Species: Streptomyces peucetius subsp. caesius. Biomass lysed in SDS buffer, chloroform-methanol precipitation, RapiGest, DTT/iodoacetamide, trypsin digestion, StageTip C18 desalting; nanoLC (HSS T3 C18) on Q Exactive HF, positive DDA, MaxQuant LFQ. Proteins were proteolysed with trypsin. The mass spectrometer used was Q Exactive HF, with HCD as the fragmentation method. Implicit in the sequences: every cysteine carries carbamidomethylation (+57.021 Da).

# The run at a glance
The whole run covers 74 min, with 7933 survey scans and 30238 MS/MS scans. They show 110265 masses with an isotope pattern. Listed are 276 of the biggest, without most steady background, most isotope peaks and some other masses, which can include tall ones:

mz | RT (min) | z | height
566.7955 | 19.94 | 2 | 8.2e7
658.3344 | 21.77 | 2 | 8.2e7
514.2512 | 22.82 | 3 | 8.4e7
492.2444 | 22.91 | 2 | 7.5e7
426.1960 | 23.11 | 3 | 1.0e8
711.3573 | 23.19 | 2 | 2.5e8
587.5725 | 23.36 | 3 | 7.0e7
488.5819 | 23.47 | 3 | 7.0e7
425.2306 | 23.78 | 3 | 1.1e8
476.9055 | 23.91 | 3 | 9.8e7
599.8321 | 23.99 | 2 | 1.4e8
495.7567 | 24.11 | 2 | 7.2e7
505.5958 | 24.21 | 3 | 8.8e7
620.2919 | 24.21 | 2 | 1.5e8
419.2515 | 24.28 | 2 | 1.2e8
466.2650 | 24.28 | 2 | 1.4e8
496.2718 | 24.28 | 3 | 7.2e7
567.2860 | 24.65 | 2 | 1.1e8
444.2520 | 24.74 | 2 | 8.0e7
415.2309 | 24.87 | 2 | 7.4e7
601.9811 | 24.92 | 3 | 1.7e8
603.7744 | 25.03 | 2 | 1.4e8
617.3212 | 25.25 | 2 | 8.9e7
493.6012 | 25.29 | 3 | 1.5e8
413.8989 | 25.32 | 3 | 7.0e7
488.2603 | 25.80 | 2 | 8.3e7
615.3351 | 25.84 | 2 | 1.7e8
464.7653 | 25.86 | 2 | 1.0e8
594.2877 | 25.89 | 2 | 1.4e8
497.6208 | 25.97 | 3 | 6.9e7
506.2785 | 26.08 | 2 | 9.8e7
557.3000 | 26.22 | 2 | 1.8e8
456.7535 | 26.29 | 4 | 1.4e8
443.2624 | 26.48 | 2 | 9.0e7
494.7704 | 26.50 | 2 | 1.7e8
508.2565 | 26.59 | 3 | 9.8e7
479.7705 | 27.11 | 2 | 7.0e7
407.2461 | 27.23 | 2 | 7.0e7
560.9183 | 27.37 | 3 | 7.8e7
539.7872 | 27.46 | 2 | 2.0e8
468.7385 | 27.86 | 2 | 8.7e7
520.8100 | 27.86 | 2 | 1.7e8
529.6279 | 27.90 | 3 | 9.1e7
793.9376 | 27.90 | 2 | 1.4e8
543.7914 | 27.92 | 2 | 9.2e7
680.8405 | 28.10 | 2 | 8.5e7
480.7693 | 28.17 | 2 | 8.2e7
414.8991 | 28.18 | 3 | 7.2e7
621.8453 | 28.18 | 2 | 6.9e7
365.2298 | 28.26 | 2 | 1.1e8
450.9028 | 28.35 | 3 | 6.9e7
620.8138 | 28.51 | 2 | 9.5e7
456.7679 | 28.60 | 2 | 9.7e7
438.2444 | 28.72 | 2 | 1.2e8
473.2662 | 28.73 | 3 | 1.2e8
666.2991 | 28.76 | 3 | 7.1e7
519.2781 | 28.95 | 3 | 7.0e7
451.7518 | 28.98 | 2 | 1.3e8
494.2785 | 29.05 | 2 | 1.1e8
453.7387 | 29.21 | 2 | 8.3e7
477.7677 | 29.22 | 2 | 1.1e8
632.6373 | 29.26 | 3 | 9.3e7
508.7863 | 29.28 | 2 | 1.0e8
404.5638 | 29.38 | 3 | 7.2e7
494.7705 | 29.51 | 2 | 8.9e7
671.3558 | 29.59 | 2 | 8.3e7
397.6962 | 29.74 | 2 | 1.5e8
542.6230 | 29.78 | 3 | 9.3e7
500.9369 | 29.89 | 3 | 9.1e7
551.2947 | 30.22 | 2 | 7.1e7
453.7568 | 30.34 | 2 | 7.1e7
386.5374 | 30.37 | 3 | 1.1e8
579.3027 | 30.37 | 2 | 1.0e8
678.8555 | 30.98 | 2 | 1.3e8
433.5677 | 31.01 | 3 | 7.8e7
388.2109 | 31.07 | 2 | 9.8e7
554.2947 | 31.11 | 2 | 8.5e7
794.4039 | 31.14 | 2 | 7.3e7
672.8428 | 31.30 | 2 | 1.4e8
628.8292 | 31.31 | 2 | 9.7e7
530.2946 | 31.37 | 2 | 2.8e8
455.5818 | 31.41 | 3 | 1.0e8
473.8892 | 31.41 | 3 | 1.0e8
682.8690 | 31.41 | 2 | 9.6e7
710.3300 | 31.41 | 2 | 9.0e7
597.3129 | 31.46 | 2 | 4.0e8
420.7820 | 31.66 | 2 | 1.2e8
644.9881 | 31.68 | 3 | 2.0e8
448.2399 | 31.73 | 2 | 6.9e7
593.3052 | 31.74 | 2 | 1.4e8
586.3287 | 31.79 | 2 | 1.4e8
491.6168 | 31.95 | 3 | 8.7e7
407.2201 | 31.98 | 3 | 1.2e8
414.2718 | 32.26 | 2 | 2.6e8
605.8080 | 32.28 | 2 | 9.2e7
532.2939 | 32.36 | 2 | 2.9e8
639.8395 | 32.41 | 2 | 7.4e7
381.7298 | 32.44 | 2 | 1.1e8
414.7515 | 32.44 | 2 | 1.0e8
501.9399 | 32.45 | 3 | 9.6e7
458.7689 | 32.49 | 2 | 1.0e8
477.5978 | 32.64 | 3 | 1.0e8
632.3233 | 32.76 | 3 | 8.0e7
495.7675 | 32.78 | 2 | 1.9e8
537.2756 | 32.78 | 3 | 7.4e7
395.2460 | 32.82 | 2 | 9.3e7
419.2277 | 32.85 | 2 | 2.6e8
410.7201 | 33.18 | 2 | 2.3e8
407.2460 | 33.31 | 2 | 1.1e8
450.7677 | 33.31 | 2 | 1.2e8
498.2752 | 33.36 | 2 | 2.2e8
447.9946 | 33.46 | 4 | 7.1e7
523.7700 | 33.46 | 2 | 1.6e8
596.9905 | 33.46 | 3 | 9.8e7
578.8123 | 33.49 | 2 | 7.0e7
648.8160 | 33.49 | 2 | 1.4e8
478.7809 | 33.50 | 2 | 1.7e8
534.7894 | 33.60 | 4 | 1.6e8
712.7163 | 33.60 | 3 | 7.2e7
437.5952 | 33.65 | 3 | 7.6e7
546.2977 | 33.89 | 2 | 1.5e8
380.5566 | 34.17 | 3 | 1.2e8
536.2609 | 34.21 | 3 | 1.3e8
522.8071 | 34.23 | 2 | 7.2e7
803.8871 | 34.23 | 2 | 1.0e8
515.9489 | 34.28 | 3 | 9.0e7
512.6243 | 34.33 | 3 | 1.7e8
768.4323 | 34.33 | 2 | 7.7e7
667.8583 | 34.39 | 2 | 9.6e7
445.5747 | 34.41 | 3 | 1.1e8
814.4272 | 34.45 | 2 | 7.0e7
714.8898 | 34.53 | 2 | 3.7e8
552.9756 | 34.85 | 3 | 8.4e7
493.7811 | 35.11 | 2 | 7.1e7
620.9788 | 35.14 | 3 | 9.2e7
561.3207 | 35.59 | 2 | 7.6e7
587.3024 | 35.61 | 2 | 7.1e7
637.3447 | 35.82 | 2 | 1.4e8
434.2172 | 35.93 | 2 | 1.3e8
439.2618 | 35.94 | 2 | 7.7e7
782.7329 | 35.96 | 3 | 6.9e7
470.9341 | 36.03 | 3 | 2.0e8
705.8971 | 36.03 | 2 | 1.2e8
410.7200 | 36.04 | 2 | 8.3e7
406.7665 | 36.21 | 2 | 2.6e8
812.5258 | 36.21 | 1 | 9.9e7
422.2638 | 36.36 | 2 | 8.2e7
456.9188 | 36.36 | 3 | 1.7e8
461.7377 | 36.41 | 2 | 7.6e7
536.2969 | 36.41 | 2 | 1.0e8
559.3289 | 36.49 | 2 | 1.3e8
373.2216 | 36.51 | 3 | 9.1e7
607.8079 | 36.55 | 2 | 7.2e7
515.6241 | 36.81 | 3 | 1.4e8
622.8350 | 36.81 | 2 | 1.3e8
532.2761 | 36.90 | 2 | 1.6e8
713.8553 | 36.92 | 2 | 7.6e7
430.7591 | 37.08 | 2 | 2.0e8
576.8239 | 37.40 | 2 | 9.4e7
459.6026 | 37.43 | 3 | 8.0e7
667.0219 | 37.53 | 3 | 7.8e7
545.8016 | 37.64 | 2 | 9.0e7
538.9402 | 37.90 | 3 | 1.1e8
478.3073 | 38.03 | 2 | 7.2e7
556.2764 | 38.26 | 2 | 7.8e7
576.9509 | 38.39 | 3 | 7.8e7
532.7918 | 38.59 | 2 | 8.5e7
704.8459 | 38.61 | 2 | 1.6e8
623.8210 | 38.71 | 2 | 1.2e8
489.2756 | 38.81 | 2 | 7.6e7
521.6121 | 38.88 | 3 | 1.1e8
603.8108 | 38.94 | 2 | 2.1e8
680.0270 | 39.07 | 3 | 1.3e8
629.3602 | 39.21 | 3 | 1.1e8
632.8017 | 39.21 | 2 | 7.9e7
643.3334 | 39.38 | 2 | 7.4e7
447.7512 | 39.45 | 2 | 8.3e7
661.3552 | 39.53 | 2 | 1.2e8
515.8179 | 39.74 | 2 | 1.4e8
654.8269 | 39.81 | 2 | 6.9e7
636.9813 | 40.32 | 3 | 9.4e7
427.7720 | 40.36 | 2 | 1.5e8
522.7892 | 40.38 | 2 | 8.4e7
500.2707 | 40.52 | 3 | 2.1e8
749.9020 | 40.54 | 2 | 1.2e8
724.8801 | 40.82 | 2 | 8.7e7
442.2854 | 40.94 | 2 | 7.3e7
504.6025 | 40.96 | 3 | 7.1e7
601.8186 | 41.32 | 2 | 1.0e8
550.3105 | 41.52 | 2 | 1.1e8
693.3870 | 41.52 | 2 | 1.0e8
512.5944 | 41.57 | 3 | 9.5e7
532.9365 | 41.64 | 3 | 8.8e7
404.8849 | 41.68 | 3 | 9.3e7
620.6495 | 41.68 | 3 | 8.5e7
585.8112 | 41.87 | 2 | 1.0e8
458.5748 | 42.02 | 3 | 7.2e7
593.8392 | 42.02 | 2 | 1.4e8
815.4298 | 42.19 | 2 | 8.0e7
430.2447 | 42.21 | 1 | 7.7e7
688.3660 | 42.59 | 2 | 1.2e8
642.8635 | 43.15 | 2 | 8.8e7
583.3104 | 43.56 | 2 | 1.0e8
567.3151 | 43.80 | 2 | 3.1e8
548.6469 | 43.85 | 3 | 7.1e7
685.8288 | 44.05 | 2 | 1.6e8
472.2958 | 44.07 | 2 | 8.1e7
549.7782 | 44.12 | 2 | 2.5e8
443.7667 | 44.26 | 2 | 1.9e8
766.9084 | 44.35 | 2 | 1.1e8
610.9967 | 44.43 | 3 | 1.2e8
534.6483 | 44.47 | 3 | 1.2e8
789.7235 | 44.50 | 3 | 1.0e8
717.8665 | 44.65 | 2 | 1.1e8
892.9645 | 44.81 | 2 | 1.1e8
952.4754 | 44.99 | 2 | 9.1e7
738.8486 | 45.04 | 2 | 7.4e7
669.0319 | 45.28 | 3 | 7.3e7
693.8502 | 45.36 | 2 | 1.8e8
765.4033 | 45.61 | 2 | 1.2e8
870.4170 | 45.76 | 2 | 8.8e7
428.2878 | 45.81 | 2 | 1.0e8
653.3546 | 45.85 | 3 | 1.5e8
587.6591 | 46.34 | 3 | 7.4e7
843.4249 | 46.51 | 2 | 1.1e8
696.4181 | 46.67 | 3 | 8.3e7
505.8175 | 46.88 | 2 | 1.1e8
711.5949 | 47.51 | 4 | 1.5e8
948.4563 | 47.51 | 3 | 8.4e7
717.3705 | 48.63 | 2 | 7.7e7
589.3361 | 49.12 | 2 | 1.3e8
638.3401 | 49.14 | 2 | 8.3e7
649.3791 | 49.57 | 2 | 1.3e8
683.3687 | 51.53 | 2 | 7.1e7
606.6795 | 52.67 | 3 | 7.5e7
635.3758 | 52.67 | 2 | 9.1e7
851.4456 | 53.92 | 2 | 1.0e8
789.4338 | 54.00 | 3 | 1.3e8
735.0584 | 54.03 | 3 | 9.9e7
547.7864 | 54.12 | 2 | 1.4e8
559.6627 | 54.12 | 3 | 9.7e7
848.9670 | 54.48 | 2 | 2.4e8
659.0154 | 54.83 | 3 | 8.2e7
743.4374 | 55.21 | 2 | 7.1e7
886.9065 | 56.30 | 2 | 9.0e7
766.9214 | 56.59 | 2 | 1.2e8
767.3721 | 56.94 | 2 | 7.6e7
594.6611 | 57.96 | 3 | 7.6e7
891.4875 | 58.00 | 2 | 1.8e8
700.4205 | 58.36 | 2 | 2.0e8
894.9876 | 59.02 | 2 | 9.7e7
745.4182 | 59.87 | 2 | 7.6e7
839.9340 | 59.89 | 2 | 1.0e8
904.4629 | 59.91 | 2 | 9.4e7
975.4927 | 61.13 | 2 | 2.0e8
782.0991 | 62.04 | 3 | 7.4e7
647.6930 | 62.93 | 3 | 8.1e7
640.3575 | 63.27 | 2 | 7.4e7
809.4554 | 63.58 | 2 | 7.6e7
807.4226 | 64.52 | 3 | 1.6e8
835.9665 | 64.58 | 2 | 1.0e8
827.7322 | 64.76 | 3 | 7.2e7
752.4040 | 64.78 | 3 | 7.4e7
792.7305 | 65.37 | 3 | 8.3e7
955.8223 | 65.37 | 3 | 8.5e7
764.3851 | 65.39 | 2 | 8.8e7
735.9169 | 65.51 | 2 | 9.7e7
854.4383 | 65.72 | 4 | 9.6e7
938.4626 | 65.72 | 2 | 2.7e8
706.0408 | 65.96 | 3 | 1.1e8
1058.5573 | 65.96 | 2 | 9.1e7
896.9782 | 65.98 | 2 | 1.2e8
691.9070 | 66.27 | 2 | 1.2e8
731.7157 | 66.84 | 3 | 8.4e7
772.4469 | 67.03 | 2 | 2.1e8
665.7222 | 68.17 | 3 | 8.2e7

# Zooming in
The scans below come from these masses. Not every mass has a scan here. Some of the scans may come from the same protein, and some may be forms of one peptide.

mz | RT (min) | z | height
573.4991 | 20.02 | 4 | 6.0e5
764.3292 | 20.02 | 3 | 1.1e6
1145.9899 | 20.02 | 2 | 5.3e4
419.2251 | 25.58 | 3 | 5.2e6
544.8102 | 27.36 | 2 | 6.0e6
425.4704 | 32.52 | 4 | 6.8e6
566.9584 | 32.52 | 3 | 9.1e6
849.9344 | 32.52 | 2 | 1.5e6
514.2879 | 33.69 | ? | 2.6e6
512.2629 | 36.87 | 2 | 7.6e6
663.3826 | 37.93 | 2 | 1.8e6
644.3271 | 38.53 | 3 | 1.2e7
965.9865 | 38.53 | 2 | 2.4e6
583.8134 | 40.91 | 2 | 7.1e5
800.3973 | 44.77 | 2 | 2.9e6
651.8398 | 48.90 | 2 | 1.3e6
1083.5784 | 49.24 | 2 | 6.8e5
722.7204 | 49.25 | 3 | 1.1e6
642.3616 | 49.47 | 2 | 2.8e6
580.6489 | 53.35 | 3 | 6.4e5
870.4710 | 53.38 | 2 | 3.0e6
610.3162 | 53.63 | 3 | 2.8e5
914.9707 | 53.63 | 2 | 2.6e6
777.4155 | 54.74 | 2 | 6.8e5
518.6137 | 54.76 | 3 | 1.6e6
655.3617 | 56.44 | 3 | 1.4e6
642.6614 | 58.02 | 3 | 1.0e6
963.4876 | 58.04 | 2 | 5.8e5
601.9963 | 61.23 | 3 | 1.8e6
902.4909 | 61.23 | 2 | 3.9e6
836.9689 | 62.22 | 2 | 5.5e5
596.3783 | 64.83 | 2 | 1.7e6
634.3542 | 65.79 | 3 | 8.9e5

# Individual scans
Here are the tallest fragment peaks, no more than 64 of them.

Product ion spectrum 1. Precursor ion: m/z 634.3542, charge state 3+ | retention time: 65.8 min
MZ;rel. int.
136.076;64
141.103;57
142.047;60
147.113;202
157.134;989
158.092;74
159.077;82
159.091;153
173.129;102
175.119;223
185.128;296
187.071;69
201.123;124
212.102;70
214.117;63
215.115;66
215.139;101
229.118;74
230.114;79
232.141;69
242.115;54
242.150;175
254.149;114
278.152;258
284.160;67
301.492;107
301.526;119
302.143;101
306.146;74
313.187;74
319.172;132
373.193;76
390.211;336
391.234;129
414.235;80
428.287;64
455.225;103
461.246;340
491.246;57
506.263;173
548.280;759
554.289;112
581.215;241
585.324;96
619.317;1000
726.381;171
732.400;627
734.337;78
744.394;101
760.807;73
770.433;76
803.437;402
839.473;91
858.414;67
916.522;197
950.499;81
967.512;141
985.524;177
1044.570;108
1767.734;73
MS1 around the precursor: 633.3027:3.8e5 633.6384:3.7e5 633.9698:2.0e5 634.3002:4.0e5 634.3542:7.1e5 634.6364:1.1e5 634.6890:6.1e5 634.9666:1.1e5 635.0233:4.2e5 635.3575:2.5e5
Assignments: int(AI-CO) at 157.134 | y1-NH3 at 158.092 | int(GT) at 159.077 | int(TV-CO) at 173.129 | y1 at 175.119 | int(AI) at 185.128 | int(TV) at 201.123 | int(ASA-H2O) at 212.102 | b3 at 214.117 | y2-NH3 at 215.115 | int(ASA) at 230.114 | y2 at 232.141 | int(IQ) at 242.150 | y3-NH3 at 302.143 | int(AIQ) at 313.187 | y3 at 319.172 | y4 at 390.211 | int(TAIQ) at 414.235 | b6-H2O at 455.225 | y5 at 461.246 | y6 at 548.280 | b7-H2O at 554.289 | y7 at 619.317 | b9-H2O at 726.381 | y8 at 732.400 | b9 at 744.394 | y9 at 803.437 | b10-H2O at 839.473 | y10 at 916.522 | b11-H2O at 967.512 | b11 at 985.524 | y11 at 1044.570
Assignment: GGVGTTVTAIQLALASAASGR
Est. probability: 99%

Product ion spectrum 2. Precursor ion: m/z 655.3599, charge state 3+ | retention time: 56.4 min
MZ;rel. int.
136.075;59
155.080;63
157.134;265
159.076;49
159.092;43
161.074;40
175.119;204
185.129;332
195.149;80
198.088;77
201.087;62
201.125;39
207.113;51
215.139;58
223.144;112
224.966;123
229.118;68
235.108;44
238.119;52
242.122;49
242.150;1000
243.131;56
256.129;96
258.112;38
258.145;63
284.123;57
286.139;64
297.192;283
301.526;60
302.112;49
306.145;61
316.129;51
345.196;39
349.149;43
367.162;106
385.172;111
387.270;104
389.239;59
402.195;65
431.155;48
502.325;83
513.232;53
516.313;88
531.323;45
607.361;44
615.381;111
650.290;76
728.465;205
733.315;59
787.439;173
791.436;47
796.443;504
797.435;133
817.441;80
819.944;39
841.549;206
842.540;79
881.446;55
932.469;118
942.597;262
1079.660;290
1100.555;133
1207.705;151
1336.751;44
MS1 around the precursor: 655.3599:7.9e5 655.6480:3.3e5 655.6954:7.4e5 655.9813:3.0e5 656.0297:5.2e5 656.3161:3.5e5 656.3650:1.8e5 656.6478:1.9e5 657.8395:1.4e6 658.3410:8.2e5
Assignments: int(PG) at 155.080 | a2 at 157.134 | int(GT) at 159.076 | y1 at 175.119 | b2 at 185.129 | int(TL) at 215.139 | int(VE) at 229.118 | int(PGT-H2O) at 238.119 | b3 at 242.150 | int(PGT) at 256.129 | int(PGTE) at 385.172 | y3 at 387.270 | int(PGTEQ) at 513.232 | y4 at 516.313 | y9-H2O^2 at 531.323 | y5 at 615.381 | int(PGTEQH) at 650.290 | y6 at 728.465 | y14-H2O^2 at 787.439 | y14^2 at 796.443 | y7 at 841.549 | y8 at 942.597 | y9 at 1079.660 | y10 at 1207.705 | y11 at 1336.751
Assignment: LAGMPGTEQHTLLVELVR
Est. probability: 99%
Probable co-eluting peptide: GSASFAETNPADWELLEK, charge 3, m/z 655.65; its peaks: y3 at 389.239 | y4 at 502.325 | y6 at 817.441 | y7 at 932.469 | y9 at 1100.555

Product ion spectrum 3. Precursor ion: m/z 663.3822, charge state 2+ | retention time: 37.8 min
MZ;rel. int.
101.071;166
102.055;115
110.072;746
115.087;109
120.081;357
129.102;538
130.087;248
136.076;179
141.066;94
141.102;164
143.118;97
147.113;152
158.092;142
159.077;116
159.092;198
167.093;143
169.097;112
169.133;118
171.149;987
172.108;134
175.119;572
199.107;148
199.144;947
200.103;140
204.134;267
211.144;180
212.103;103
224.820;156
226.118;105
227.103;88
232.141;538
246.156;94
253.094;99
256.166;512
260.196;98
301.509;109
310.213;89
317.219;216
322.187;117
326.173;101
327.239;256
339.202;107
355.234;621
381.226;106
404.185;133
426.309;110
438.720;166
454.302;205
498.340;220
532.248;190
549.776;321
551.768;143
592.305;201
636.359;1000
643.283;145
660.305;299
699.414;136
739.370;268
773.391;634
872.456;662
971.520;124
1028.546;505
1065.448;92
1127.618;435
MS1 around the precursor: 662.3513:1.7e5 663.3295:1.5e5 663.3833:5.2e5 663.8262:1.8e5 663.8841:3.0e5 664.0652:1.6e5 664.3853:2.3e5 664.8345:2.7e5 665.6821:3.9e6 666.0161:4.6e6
Assignments: imm Q at 101.071 | y1-NH3 at 158.092 | a2 at 171.149 | y1 at 175.119 | b2 at 199.144 | y2 at 232.141 | int(VVG) at 256.166 | a4 at 327.239 | b4 at 355.234 | y4 at 404.185 | a5 at 426.309 | b5 at 454.302 | y5 at 532.248 | y6-NH3 at 643.283 | y6 at 660.305 | y7 at 773.391 | y8 at 872.456 | y9 at 971.520 | y10 at 1028.546 | y11 at 1127.618
Assignment: VVVGVVIQQGN[Deamidated]GR
Est. probability: 98%

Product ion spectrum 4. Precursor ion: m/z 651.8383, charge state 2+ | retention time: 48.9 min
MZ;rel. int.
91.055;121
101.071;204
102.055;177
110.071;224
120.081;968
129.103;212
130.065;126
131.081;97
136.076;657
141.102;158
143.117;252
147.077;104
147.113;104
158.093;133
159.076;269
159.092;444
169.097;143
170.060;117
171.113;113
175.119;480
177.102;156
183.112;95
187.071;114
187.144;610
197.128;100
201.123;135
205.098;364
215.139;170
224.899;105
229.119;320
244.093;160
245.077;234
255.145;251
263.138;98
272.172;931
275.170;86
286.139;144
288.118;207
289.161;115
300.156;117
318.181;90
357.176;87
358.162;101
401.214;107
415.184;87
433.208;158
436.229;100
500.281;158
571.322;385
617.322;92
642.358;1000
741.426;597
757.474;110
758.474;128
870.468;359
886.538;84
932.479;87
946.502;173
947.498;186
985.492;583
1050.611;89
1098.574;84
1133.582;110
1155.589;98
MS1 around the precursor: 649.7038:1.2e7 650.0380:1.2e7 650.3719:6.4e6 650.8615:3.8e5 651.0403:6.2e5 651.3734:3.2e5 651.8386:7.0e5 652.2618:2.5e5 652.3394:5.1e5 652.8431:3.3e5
Assignments: imm E at 102.055 | imm F at 120.081 | int(GL-CO) at 143.117 | y1-NH3 at 158.093 | int(GL) at 171.113 | y1 at 175.119 | a2 at 177.102 | int(LD-CO) at 201.123 | b2 at 205.098 | int(LD) at 229.119 | int(DE) at 245.077 | y2-NH3 at 255.145 | y2 at 272.172 | int(GLD) at 286.139 | int(EVA) at 300.156 | b3 at 318.181 | int(LDE) at 358.162 | y3 at 401.214 | int(GLDE) at 415.184 | b4 at 433.208 | y4 at 500.281 | y5 at 571.322 | y6 at 642.358 | y7 at 741.426 | y8 at 870.468 | y9 at 985.492 | y10 at 1098.574
Assignment: FGLDEVAAVEPR
Est. probability: 99%

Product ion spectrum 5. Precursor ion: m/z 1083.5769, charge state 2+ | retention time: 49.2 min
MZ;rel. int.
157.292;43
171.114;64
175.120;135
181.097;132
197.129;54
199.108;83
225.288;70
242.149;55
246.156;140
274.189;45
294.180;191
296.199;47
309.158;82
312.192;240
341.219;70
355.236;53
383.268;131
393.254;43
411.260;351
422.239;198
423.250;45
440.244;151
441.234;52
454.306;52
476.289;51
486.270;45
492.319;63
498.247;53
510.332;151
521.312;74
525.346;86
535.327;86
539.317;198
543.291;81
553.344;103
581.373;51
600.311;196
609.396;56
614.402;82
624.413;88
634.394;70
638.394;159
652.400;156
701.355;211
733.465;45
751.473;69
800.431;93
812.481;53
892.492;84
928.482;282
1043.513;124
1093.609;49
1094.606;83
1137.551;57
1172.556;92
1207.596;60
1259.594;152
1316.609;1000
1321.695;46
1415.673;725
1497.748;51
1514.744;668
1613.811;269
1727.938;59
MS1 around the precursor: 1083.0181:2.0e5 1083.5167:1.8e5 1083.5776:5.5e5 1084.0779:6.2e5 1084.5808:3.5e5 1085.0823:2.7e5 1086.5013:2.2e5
Assignments: b2 at 171.114 | y1 at 175.120 | int(PT-H2O) at 181.097 | int(PT) at 199.108 | b3 at 242.149 | y2 at 246.156 | int(PTL-H2O) at 294.180 | int(PTL) at 312.192 | int(VVVG) at 355.236 | int(PTLV) at 411.260 | b5-H2O at 422.239 | b5 at 440.244 | int(PTLVV) at 510.332 | b6-H2O at 535.327 | y5 at 543.291 | b6 at 553.344 | y6 at 600.311 | int(PTLVVV) at 609.396 | a7 at 624.413 | b7-H2O at 634.394 | b7 at 652.400 | y7 at 701.355 | b8-H2O at 733.465 | b8 at 751.473 | y8 at 800.431 | y9 at 928.482 | y10 at 1043.513 | y11 at 1172.556 | y12 at 1259.594 | y13 at 1316.609 | y14 at 1415.673 | y15 at 1514.744 | y16 at 1613.811
Assignment: IGAPTLVVVGSEDQVTGPAEAR
Est. probability: 99%

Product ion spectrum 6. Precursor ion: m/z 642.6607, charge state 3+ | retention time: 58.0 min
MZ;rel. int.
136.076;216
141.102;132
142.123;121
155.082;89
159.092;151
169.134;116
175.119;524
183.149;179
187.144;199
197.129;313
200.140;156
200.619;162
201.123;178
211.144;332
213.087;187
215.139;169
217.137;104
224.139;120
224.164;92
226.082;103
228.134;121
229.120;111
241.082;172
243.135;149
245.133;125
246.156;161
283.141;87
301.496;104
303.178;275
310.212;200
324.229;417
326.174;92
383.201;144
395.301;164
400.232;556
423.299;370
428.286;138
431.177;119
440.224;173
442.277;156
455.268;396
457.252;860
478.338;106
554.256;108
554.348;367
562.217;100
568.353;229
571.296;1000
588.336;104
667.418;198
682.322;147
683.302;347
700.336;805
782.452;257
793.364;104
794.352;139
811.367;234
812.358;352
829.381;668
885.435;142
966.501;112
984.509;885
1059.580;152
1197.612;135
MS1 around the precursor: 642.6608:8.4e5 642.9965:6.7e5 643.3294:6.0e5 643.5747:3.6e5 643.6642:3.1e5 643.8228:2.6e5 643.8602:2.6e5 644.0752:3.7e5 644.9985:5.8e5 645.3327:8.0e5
Assignments: int(GP) at 155.082 | a2 at 169.134 | y1 at 175.119 | int(PL-CO) at 183.149 | b2 at 197.129 | y4^2 at 200.619 | int(LD-CO) at 201.123 | int(PL) at 211.144 | int(IE-CO) at 215.139 | int(LM-CO) at 217.137 | int(LD) at 229.120 | int(IE) at 243.135 | int(LM) at 245.133 | y2 at 246.156 | int(GPGA) at 283.141 | y3 at 303.178 | b3 at 310.212 | int(PLL) at 324.229 | y4-NH3 at 383.201 | a4 at 395.301 | y4 at 400.232 | b4 at 423.299 | int(LDSD) at 431.177 | y5-NH3 at 440.224 | int(PLLM) at 455.268 | y5 at 457.252 | int(PLLML) at 568.353 | y6 at 571.296 | b6 at 667.418 | y7-H2O at 682.322 | y7 at 700.336 | b7 at 782.452 | y8-H2O at 811.367 | y8-NH3 at 812.358 | y8 at 829.381 | b9-H2O at 966.501 | b9 at 984.509
Assignment: VPLLMLDSDIEENGPGAR
Est. probability: 98%

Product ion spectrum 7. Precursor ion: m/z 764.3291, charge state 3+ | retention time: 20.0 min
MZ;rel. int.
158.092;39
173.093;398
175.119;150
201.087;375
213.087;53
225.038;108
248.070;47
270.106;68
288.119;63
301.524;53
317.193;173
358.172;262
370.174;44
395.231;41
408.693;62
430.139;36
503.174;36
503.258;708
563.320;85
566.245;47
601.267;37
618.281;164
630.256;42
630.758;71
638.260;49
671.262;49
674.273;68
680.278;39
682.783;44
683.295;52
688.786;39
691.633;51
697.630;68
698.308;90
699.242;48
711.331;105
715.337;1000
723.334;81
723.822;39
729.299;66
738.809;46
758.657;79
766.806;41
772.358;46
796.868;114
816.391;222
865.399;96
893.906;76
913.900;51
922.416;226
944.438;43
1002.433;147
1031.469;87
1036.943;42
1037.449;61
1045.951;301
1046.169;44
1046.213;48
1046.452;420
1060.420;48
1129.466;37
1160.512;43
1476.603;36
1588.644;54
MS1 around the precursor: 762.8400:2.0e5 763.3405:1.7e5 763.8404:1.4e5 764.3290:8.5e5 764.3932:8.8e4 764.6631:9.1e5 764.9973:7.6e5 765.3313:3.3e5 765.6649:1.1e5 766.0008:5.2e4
Assignments: y1-NH3 at 158.092 | a2 at 173.093 | y1 at 175.119 | b2 at 201.087 | int(PD) at 213.087 | int(SC) at 248.070 | b3-H2O at 270.106 | b3 at 288.119 | y3 at 317.193 | y7^2 at 358.172 | y8^2 at 408.693 | b4-H2O at 430.139 | y5 at 503.258 | b10^2 at 566.245 | y6-NH3 at 601.267 | y6 at 618.281 | b11^2 at 630.758 | b12^2 at 674.273 | y7-NH3 at 698.308 | b7 at 699.242 | y7 at 715.337 | y13^2 at 723.334 | b13-H2O^2 at 729.299 | parent-NH3^3 at 758.657 | y14^2 at 796.868 | y8 at 816.391 | y15^2 at 865.399 | y16^2 at 893.906 | y17-NH3^2 at 913.900 | y17^2 at 922.416 | y9 at 944.438 | b9 at 1002.433 | y10 at 1031.469 | y19-H2O^2 at 1036.943 | y19-NH3^2 at 1037.449 | y19^2 at 1045.951 | y19^2 isotope at 1046.452 | y11 at 1160.512
Assignment: AESCGGHFREESQTPDGEAAR
Est. probability: 99%

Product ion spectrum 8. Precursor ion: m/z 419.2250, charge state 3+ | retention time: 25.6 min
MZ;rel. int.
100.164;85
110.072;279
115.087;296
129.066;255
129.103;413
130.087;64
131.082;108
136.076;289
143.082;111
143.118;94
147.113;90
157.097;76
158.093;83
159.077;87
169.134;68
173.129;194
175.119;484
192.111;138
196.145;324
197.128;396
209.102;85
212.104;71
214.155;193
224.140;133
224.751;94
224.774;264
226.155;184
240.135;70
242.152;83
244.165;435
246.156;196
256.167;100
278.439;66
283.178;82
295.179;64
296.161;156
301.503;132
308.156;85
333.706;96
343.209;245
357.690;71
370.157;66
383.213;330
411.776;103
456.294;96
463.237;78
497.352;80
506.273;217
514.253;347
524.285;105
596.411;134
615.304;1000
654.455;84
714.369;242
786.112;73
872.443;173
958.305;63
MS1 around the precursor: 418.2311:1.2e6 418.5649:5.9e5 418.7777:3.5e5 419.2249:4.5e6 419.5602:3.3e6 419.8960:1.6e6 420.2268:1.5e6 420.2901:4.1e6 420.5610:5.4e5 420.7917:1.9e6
Assignments: imm H at 110.072 | int(AA-CO) at 115.087 | int(AG) at 129.066 | int(GT-CO) at 131.082 | int(AA) at 143.082 | y1-NH3 at 158.093 | int(GT) at 159.077 | y1 at 175.119 | y3^2 at 192.111 | int(HA) at 209.102 | a2 at 214.155 | b2-H2O at 224.140 | b2 at 242.152 | y2 at 246.156 | int(IAA) at 256.167 | b3-H2O at 295.179 | b3-NH3 at 296.161 | y5^2 at 308.156 | y6^2 at 357.690 | int(TMH) at 370.157 | y3 at 383.213 | y9-H2O^2 at 463.237 | y4 at 514.253 | b6-H2O at 524.285 | y5 at 615.304 | y6 at 714.369 | y8 at 872.443
Assignment: QIAAGTVTMHAR
Est. probability: 99%

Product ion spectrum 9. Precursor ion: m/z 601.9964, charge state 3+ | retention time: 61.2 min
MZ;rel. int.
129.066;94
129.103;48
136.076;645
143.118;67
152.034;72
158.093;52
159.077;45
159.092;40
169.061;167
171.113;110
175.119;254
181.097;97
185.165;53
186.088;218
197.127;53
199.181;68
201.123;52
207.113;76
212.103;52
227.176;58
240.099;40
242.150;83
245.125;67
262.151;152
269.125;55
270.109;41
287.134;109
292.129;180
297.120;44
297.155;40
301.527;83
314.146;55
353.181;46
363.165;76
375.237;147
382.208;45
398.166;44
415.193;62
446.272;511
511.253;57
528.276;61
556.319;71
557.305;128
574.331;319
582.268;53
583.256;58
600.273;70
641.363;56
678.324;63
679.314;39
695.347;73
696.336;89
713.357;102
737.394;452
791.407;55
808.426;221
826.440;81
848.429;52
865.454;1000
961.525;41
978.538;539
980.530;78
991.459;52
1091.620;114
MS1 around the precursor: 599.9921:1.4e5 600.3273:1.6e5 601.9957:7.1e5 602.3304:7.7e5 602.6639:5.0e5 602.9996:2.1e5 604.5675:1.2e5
Assignments: int(GA) at 129.066 | imm Y at 136.076 | int(LG-CO) at 143.118 | a2 at 158.093 | int(TG) at 159.077 | b2-NH3 at 169.061 | int(LG) at 171.113 | y1 at 175.119 | b2 at 186.088 | int(LL-CO) at 199.181 | int(LS) at 201.123 | int(LL) at 227.176 | int(QL) at 242.150 | y2-NH3 at 245.125 | y2 at 262.151 | b3-H2O at 269.125 | b3-NH3 at 270.109 | b3 at 287.134 | int(YQ) at 292.129 | int(GQQ) at 314.146 | int(AYQ) at 363.165 | y3 at 375.237 | int(QTGQ) at 415.193 | y4 at 446.272 | y5-H2O at 556.319 | y5-NH3 at 557.305 | y5 at 574.331 | b6-H2O at 582.268 | b6 at 600.273 | b7-H2O at 695.347 | b7-NH3 at 696.336 | b7 at 713.357 | y6 at 737.394 | y7-NH3 at 791.407 | y7 at 808.426 | b8 at 826.440 | y8-NH3 at 848.429 | y8 at 865.454 | y9 at 978.538 | y10 at 1091.620
Assignment: GQTGQQLLLGAYQALSR
Est. probability: 99%

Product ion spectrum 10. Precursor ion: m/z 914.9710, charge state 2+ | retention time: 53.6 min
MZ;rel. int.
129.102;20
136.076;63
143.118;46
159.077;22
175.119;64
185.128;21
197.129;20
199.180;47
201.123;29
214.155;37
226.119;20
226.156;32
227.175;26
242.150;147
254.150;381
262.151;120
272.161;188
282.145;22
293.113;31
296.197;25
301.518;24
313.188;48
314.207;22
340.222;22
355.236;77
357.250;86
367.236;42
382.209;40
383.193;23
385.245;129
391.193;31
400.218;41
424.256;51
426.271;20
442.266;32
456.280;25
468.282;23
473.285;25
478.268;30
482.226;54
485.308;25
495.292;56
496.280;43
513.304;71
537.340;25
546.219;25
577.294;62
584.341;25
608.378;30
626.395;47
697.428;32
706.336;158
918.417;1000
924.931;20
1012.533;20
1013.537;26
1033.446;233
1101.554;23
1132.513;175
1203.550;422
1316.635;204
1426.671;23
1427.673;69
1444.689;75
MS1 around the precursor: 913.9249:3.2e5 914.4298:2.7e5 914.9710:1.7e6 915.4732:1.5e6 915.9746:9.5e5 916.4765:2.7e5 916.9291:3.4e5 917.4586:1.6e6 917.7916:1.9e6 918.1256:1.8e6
Assignments: b2 at 159.077 | y1 at 175.119 | int(IA) at 185.128 | int(LI-CO) at 199.180 | int(SL) at 201.123 | int(IQ-CO) at 214.155 | int(LI) at 227.175 | int(IQ) at 242.150 | b3-H2O at 254.150 | y2 at 262.151 | b3 at 272.161 | int(SLI-H2O) at 296.197 | int(QIA) at 313.188 | int(SLI) at 314.207 | int(LIQ) at 355.236 | a4 at 357.250 | b4-H2O at 367.236 | int(AVDP) at 383.193 | b4 at 385.245 | y3 at 391.193 | int(IQIA) at 426.271 | int(SLIQ) at 442.266 | a5 at 485.308 | b5-H2O at 495.292 | b5-NH3 at 496.280 | b5 at 513.304 | y5 at 577.294 | b6-H2O at 608.378 | b7 at 697.428 | y6 at 706.336 | y8 at 918.417 | y9 at 1033.446 | y10 at 1132.513 | y11 at 1203.550 | y12 at 1316.635 | y13-H2O at 1426.671 | y13-NH3 at 1427.673 | y13 at 1444.689
Assignment: ASLIQIAVDPDESVESR
Est. probability: 99%

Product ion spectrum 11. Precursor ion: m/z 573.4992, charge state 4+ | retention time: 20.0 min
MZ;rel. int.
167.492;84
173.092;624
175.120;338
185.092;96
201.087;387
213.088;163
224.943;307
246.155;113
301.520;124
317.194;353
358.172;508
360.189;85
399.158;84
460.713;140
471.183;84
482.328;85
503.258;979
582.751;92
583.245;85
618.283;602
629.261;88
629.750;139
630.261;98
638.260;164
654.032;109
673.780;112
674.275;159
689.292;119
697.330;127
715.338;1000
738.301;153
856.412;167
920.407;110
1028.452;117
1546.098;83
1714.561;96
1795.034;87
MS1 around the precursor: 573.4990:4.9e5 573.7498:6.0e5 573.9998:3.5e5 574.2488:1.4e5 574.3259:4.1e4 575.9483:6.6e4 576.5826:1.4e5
Same neutral mass as scan 7, in a different charge state and at about the same time. The peaks in common include scan 7's b2, b12^2, y1, y3, y5, y6, y7 and y7^2.
Assignments: a2 at 173.092 | y1 at 175.120 | int(PD-CO) at 185.092 | b2 at 201.087 | int(PD) at 213.088 | y2 at 246.155 | y3 at 317.194 | y7^2 at 358.172 | y5 at 503.258 | y6 at 618.283 | b12^2 at 674.275 | y7-H2O at 697.330 | y7 at 715.338 | b13^2 at 738.301
Assignment: AESCGGHFREESQTPDGEAAR
Est. probability: 90%

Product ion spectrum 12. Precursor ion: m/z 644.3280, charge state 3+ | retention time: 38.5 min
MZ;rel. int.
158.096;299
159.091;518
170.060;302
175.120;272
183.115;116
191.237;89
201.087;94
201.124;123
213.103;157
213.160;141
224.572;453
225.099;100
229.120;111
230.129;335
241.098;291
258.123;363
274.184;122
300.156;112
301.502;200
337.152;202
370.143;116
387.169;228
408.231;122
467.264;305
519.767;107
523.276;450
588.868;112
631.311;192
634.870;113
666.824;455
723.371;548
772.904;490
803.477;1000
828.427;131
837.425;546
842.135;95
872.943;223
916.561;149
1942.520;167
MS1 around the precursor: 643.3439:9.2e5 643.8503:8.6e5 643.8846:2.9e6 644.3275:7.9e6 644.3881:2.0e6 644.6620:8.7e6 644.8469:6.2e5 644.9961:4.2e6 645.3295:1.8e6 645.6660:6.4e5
Assignments: imm W at 159.091 | y1 at 175.120 | int(AE) at 201.087 | int(EV-CO) at 201.124 | int(VL) at 213.160 | int(EV) at 229.120 | a2 at 230.129 | b2 at 258.123 | y2 at 274.184 | int(AEV) at 300.156 | b3 at 387.169 | y7^2 at 408.231 | y9^2 at 523.276 | y11^2 at 631.311 | y12^2 at 666.824 | y13^2 at 723.371 | y14^2 at 772.904 | y15-H2O^2 at 828.427 | y15^2 at 837.425 | y16^2 at 872.943
Assignment: WAEVLATDTEGRAEQVR
Est. probability: 99%

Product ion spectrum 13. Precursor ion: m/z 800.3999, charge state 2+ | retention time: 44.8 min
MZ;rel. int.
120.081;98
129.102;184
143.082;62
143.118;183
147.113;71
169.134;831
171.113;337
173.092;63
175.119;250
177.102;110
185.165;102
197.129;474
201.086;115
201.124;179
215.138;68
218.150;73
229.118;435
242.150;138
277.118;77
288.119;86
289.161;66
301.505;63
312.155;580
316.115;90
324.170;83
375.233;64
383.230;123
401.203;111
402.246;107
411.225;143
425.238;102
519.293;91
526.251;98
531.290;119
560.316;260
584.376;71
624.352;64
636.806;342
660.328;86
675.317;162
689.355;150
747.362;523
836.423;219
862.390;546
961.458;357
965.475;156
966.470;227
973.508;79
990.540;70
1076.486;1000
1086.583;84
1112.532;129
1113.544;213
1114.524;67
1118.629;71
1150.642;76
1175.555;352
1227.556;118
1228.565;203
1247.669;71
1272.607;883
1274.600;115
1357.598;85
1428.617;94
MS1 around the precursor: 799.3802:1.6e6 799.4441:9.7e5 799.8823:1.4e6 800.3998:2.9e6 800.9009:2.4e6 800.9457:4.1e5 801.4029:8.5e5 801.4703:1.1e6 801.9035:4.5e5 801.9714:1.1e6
Assignments: int(VP-CO) at 169.134 | y1 at 175.119 | int(VP) at 197.129 | a2 at 201.124 | b2 at 229.118 | y2 at 289.161 | int(DVP) at 312.155 | y3 at 402.246 | int(DVPV) at 411.225 | b4 at 425.238 | int(PVDVD) at 526.251 | y4 at 531.290 | y11^2 at 636.806 | y5 at 660.328 | y6 at 747.362 | y7 at 862.390 | y8 at 961.458 | y9 at 1076.486 | y10 at 1175.555 | y11 at 1272.607
Assignment: LDVPVDVDSEELNR
Est. probability: 99%

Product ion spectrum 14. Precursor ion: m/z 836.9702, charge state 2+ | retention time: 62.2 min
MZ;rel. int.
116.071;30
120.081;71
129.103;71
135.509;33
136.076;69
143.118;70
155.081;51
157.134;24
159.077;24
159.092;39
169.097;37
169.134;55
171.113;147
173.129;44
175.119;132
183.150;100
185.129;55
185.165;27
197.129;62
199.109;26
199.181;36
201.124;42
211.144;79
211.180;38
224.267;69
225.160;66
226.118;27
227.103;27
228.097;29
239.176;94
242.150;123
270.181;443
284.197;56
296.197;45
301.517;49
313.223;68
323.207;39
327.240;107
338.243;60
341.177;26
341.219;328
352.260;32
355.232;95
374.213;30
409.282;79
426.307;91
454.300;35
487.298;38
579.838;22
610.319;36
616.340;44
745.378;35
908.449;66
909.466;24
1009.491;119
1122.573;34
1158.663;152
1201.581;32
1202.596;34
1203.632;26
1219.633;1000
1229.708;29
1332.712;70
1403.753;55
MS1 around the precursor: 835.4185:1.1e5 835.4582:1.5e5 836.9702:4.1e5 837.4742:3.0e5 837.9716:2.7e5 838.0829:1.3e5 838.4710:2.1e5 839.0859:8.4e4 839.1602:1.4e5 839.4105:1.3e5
Assignments: imm Y at 136.076 | a2 at 143.118 | int(AL-CO) at 157.134 | b2 at 171.113 | y1 at 175.119 | int(LP-CO) at 183.150 | int(AL) at 185.129 | int(LP) at 211.144 | b3 at 270.181 | int(LVA) at 284.197 | a4 at 313.223 | b4-H2O at 323.207 | b4 at 341.219 | y3 at 374.213 | a5 at 426.307 | b5 at 454.300 | y4 at 487.298 | y10^2 at 610.319 | y5 at 616.340 | y6 at 745.378 | y7 at 908.449 | y8 at 1009.491 | y9 at 1122.573 | y10-NH3 at 1202.596 | y10 at 1219.633 | y11 at 1332.712 | y12 at 1403.753
Assignment: GLVALPLTYEELAQR
Est. probability: 99%

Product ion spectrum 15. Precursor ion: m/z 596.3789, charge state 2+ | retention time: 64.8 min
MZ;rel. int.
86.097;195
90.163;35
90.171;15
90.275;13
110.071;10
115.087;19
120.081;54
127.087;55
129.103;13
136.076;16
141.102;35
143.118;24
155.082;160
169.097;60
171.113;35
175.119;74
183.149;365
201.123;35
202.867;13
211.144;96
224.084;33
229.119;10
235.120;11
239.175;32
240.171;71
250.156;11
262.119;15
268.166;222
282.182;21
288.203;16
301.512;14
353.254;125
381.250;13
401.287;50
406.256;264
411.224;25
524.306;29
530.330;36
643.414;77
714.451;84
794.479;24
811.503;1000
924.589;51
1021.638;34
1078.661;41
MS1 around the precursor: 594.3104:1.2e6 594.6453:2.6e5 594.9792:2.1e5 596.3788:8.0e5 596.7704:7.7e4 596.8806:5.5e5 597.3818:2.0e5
Assignments: imm L/I at 86.097 | int(GP-CO) at 127.087 | int(PA-CO) at 141.102 | a2 at 143.118 | int(GP) at 155.082 | int(PA) at 169.097 | b2 at 171.113 | y1 at 175.119 | int(PL-CO) at 183.149 | int(PL) at 211.144 | a3 at 240.171 | b3-H2O at 250.156 | b3 at 268.166 | int(LPA) at 282.182 | y2 at 288.203 | a4 at 353.254 | b4 at 381.250 | y3 at 401.287 | y7^2 at 406.256 | int(PALE) at 411.224 | int(PALEL) at 524.306 | y4 at 530.330 | y5 at 643.414 | y6 at 714.451 | y7-NH3 at 794.479 | y7 at 811.503 | y8 at 924.589 | y9 at 1021.638 | y10 at 1078.661
Assignment: IGPLPALELIR
Est. probability: 99%

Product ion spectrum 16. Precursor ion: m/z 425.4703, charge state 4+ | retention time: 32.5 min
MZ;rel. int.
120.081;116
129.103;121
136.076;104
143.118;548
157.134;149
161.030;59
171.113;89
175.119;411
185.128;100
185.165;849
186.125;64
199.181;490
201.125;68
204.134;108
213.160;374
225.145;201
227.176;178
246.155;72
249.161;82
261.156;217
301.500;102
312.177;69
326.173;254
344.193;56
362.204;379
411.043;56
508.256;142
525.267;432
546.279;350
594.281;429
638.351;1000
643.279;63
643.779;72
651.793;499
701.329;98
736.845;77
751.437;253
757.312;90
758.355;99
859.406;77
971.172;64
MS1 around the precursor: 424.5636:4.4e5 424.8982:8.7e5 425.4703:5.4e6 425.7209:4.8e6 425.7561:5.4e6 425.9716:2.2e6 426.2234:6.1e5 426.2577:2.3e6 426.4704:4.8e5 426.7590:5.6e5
Assignments: imm F at 120.081 | y1 at 175.119 | a2 at 199.181 | b2 at 227.176 | y2 at 312.177 | y8^2 at 508.256 | y4 at 546.279 | y10^2 at 594.281 | y11-NH3^2 at 643.279 | y11-NH3^2 isotope at 643.779 | y11^2 at 651.793 | y12^2 at 701.329 | y13^2 at 736.845 | y6 at 758.355 | y7 at 859.406
Assignment: LLAVDGDRTPDSFHR
Est. probability: 99%
Probable co-eluting peptide: VLLYTGGK, charge 2, m/z 425.76; its peaks: y2 at 204.134 | b2 at 213.160 | y3 at 261.156 | y4 at 362.204 | y5 at 525.267 | y6 at 638.351 | y7 at 751.437

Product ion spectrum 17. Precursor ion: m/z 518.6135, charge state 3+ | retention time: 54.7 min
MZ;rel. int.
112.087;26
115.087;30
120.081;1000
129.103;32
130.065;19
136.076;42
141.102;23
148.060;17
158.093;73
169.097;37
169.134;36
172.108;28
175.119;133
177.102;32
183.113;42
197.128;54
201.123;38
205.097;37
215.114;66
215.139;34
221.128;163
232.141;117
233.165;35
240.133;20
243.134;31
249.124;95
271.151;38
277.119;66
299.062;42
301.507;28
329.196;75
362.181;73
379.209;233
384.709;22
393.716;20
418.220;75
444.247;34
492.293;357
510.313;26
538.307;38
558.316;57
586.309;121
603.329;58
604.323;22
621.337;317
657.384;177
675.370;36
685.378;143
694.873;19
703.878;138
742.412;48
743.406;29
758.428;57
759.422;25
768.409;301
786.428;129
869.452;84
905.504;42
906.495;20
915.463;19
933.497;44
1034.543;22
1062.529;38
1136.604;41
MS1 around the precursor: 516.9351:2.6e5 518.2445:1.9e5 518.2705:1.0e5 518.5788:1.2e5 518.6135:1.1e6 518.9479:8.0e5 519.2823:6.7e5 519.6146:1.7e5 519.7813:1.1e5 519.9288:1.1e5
Assignments: imm R-NH3 at 112.087 | imm F at 120.081 | int(PA-CO) at 141.102 | y1-NH3 at 158.093 | int(PA) at 169.097 | y1 at 175.119 | a2 at 177.102 | int(VT-H2O) at 183.113 | int(VT) at 201.123 | b2 at 205.097 | y2-NH3 at 215.114 | int(EL-CO) at 215.139 | int(TF-CO) at 221.128 | y2 at 232.141 | int(EL) at 243.134 | int(TF) at 249.124 | int(GGR) at 271.151 | int(FE) at 277.119 | y3-NH3 at 362.181 | y3 at 379.209 | y6^2 at 384.709 | b8^2 at 393.716 | b4 at 418.220 | y4 at 492.293 | a6 at 558.316 | b6 at 586.309 | y5-H2O at 603.329 | y5 at 621.337 | a7 at 657.384 | y12^2 at 675.370 | b7 at 685.378 | y13-H2O^2 at 694.873 | y13^2 at 703.878 | a8 at 758.428 | y6 at 768.409 | b8 at 786.428 | y7 at 869.452 | a9 at 905.504 | b9 at 933.497 | a10 at 1034.543 | b10 at 1062.529 | y10 at 1136.604
Assignment: FGGRPAVTFELFGR
Est. probability: 99%

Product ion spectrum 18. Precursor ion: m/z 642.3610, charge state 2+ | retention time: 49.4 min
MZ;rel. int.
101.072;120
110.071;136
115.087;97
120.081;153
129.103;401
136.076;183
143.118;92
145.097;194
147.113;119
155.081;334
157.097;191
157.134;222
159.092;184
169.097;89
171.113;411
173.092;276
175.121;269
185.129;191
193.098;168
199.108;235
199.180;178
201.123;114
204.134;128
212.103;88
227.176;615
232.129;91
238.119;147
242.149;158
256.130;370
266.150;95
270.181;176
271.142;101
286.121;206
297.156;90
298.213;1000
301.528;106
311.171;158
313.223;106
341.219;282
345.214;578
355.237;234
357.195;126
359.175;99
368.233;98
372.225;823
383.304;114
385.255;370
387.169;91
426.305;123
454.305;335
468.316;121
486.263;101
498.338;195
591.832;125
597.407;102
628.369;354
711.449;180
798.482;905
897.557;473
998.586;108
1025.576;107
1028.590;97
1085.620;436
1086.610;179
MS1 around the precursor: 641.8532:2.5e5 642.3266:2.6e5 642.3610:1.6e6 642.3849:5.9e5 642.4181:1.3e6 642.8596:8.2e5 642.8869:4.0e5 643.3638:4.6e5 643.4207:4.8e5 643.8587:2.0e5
Assignments: a2 at 171.113 | y1 at 175.121 | b2 at 199.108 | b3-H2O at 238.119 | b3 at 256.130 | int(PGM) at 286.121 | a4 at 359.175 | y3-NH3 at 368.233 | y3 at 385.255 | b4 at 387.169 | y4 at 498.338 | y11^2 at 591.832 | y5 at 597.407 | y6 at 711.449 | y7 at 798.482 | y8 at 897.557 | y9 at 1028.590 | y10 at 1085.620
Assignment: TPGMVSNVLPLR
Est. probability: 99%

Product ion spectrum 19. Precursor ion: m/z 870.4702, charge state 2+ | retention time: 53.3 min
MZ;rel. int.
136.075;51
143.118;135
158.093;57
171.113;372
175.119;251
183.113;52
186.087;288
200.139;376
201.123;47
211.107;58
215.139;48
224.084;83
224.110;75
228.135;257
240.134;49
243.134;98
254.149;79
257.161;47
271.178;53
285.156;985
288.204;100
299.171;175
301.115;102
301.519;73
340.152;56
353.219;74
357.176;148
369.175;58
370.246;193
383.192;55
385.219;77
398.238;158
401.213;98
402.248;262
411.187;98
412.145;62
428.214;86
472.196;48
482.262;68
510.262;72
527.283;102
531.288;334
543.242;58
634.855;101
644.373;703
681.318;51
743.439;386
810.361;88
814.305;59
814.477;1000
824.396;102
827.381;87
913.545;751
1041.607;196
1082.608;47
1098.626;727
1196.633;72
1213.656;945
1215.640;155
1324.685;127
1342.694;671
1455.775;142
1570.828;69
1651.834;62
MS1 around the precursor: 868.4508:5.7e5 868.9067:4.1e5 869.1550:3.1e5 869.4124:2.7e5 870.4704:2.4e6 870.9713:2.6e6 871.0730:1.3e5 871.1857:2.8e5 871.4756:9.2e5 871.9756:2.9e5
Assignments: a2 at 143.118 | y1-NH3 at 158.093 | b2 at 171.113 | y1 at 175.119 | int(AN) at 186.087 | int(NL-CO) at 200.139 | int(LE-CO) at 215.139 | int(NL) at 228.135 | int(LE) at 243.134 | a3 at 257.161 | y2-NH3 at 271.178 | b3 at 285.156 | y2 at 288.204 | int(ANL) at 299.171 | int(DGQ) at 301.115 | int(NLE) at 357.176 | a4 at 370.246 | y3-NH3 at 385.219 | b4 at 398.238 | y3 at 402.248 | int(ANLE) at 428.214 | b5 at 527.283 | y4 at 531.288 | y5 at 644.373 | b7-H2O at 681.318 | y6 at 743.439 | b8-NH3 at 810.361 | y7 at 814.477 | b8 at 827.381 | y8 at 913.545 | y9 at 1041.607 | y10 at 1098.626 | y11-NH3 at 1196.633 | y11 at 1213.656 | y12-H2O at 1324.685 | y12 at 1342.694 | y13 at 1455.775
Assignment: VANLEDGQVAVLENLR
Est. probability: 99%

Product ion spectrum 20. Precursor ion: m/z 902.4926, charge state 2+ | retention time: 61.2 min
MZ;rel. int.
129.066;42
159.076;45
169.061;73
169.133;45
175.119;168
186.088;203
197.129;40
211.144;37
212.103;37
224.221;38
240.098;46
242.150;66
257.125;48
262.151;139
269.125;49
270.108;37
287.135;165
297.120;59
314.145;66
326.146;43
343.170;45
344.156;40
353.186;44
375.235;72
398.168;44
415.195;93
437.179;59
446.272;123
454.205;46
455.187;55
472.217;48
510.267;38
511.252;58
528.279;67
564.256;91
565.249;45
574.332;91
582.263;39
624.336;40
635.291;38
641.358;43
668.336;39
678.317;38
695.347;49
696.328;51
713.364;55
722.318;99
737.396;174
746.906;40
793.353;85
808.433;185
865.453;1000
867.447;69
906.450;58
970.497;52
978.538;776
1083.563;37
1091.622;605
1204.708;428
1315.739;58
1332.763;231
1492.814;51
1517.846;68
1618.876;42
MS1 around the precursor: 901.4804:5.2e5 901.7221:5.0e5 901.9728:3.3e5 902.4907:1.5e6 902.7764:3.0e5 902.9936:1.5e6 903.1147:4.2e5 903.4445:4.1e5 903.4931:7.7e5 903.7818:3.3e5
The same neutral mass as scan 9, in a different charge state and at about the same time. Recurring here: scan 9's y3, y4, y5, y6, y7, y8, y9 and y10.
Assignments: int(GA) at 129.066 | int(TG) at 159.076 | b2-NH3 at 169.061 | y1 at 175.119 | b2 at 186.088 | int(QL) at 242.150 | int(QQ) at 257.125 | y2 at 262.151 | b3-H2O at 269.125 | b3-NH3 at 270.108 | b3 at 287.135 | int(GQQ) at 314.145 | b4-H2O at 326.146 | b4 at 344.156 | y3 at 375.235 | int(QTGQ) at 415.195 | y4 at 446.272 | b5-H2O at 454.205 | b5-NH3 at 455.187 | b5 at 472.217 | y5 at 574.332 | b6-H2O at 582.263 | b7-H2O at 695.347 | b7-NH3 at 696.328 | b7 at 713.364 | y6 at 737.396 | y7 at 808.433 | y8 at 865.453 | y9 at 978.538 | y10 at 1091.622 | y11 at 1204.708 | y12-NH3 at 1315.739 | y12 at 1332.763 | y14 at 1517.846
Assignment: GQTGQQLLLGAYQALSR
Est. probability: 99%

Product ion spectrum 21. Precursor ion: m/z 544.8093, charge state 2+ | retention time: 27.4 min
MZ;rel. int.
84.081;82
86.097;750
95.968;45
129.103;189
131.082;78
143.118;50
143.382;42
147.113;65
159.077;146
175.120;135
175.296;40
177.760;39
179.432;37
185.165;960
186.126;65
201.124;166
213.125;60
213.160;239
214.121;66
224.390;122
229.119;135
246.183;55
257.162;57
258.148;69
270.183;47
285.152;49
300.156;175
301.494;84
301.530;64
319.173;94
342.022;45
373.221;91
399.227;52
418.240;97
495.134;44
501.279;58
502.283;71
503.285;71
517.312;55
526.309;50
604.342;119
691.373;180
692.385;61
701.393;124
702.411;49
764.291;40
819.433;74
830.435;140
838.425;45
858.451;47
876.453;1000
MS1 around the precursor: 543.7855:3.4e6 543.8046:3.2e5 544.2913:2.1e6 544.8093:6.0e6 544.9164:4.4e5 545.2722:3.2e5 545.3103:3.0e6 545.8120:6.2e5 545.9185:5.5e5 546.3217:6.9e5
Assignments: imm L/I at 86.097 | int(AS-CO) at 131.082 | int(AS) at 159.077 | y1 at 175.120 | a2 at 185.165 | b2 at 213.160 | int(VGG) at 214.121 | b3 at 270.183 | y3 at 319.173 | y4 at 418.240 | y5 at 517.312 | y6 at 604.342 | y7 at 691.373 | y9 at 819.433 | y10-H2O at 858.451 | y10 at 876.453
Assignment: LVGGASSVVSGR
Est. probability: 99%

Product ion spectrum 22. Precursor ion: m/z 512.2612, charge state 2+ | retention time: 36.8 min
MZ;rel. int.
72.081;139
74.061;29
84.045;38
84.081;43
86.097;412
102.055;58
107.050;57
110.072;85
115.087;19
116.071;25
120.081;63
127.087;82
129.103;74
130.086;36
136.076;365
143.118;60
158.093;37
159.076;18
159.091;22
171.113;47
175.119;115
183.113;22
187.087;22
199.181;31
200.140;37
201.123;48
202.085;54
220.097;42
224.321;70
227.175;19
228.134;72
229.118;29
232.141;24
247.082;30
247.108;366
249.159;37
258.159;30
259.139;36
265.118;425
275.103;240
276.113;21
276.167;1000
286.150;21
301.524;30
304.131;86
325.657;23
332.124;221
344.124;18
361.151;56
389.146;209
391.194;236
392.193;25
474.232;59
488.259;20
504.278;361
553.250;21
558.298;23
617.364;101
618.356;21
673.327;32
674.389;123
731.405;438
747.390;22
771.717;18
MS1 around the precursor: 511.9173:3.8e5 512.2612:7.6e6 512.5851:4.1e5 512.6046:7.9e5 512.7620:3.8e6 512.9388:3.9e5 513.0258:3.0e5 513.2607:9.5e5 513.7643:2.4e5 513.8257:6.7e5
Assignments: imm T at 74.061 | imm E-H2O at 84.045 | imm L/I at 86.097 | a1 at 102.055 | imm Y at 136.076 | int(GL-CO) at 143.118 | y1-NH3 at 158.093 | int(GL) at 171.113 | y1 at 175.119 | int(LL-CO) at 199.181 | int(LD-CO) at 201.123 | int(LL) at 227.175 | int(GGL) at 228.134 | int(LD) at 229.118 | y2-H2O at 258.159 | y2-NH3 at 259.139 | a2 at 265.118 | b2-H2O at 275.103 | y2 at 276.167 | b3-H2O at 332.124 | b4-H2O at 389.146 | y3 at 391.194 | y4 at 504.278 | y5 at 617.364 | y6 at 674.389 | y7 at 731.405
Assignment: EYGGLLDTR
Est. probability: 99%

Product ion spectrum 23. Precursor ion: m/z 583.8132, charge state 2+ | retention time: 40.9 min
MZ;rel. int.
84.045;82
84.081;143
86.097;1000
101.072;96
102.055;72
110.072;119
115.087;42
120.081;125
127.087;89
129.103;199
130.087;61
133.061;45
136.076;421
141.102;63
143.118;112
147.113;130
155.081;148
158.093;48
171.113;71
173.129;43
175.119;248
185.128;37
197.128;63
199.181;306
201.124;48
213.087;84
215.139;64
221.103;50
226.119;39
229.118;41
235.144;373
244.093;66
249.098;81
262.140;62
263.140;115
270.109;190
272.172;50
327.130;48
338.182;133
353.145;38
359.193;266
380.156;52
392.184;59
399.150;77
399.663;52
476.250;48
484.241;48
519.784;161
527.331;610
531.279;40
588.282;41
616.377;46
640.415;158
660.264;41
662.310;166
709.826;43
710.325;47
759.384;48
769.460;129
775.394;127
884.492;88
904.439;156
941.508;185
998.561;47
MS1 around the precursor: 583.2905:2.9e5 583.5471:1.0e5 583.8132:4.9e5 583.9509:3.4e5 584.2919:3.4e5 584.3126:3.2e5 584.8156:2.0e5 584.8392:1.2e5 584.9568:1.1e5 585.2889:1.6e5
Assignments: imm E-H2O at 84.045 | imm L/I at 86.097 | a2 at 101.072 | imm E at 102.055 | y1-NH3 at 158.093 | y1 at 175.119 | b3 at 226.119 | int(PGD) at 270.109 | int(GPGD) at 327.130 | b5-H2O at 380.156 | int(PGDE) at 399.150 | y10^2 at 519.784 | y5 at 527.331 | y6 at 640.415 | y7 at 769.460 | y8 at 884.492 | y9 at 941.508
Assignment: AGPGDELPAALR
Est. probability: 99%

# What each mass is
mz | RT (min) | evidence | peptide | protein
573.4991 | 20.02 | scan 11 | AESCGGHFREESQTPDGEAAR | Fumarate reductase/succinate dehydrogenase flavoprotein subunit (A0ABY6IG16)
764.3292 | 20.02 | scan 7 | AESCGGHFREESQTPDGEAAR | Fumarate reductase/succinate dehydrogenase flavoprotein subunit (A0ABY6IG16)
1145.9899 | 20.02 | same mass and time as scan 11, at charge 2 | AESCGGHFREESQTPDGEAAR | Fumarate reductase/succinate dehydrogenase flavoprotein subunit (A0ABY6IG16)
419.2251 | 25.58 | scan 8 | QIAAGTVTMHAR | Fumarate reductase/succinate dehydrogenase flavoprotein subunit (A0ABY6IG16)
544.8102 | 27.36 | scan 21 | LVGGASSVVSGR | -
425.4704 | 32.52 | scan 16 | LLAVDGDRTPDSFHR | Fumarate reductase/succinate dehydrogenase flavoprotein subunit (A0ABY6IG16)
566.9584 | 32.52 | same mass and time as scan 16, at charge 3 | LLAVDGDRTPDSFHR | Fumarate reductase/succinate dehydrogenase flavoprotein subunit (A0ABY6IG16)
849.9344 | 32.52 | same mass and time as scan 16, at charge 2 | LLAVDGDRTPDSFHR | Fumarate reductase/succinate dehydrogenase flavoprotein subunit (A0ABY6IG16)
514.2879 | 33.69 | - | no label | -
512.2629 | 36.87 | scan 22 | EYGGLLDTR | Fumarate reductase/succinate dehydrogenase flavoprotein subunit (A0ABY6IG16)
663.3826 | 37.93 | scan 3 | VVVGVVIQQGN[Deamidated]GR | -
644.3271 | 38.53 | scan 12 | WAEVLATDTEGRAEQVR | -
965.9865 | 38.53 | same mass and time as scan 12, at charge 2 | WAEVLATDTEGRAEQVR | -
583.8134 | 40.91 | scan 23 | AGPGDELPAALR | -
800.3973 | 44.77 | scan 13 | LDVPVDVDSEELNR | -
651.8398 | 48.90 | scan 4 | FGLDEVAAVEPR | -
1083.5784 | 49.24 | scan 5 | IGAPTLVVVGSEDQVTGPAEAR | -
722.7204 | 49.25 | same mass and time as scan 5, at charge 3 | IGAPTLVVVGSEDQVTGPAEAR | -
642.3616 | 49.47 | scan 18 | TPGMVSNVLPLR | -
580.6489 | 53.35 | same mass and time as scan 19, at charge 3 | VANLEDGQVAVLENLR | -
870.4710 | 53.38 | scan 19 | VANLEDGQVAVLENLR | -
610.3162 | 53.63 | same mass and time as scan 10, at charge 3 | ASLIQIAVDPDESVESR | -
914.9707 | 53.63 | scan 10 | ASLIQIAVDPDESVESR | -
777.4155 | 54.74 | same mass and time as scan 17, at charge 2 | FGGRPAVTFELFGR | -
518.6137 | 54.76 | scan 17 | FGGRPAVTFELFGR | -
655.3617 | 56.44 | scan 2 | LAGMPGTEQHTLLVELVR | -
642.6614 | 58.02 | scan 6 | VPLLMLDSDIEENGPGAR | -
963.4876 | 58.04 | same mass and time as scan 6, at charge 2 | VPLLMLDSDIEENGPGAR | -
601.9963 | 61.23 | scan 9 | GQTGQQLLLGAYQALSR | Fumarate reductase/succinate dehydrogenase flavoprotein subunit (A0ABY6IG16)
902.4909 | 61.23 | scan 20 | GQTGQQLLLGAYQALSR | Fumarate reductase/succinate dehydrogenase flavoprotein subunit (A0ABY6IG16)
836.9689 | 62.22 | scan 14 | GLVALPLTYEELAQR | AAA family ATPase (A0ABY6IAZ2)
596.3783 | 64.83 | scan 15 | IGPLPALELIR | AAA family ATPase (A0ABY6IAZ2)
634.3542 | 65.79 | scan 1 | GGVGTTVTAIQLALASAASGR | AAA family ATPase (A0ABY6IAZ2)

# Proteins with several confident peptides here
- Scans 1, 14 and 15: 3 peptides of AAA family ATPase (OGH68_23470, A0ABY6IAZ2). These scans cover residues 65-75, 108-122 and 157-177 of its 409 residues.
- Scans 7, 8, 9, 11, 16, 20 and 22: 5 peptides of Fumarate reductase/succinate dehydrogenase flavoprotein subunit (OGH68_33750, A0ABY6IG16). These scans cover residues 147-155, 170-198, 499-513 and 587-607 of its 647 residues.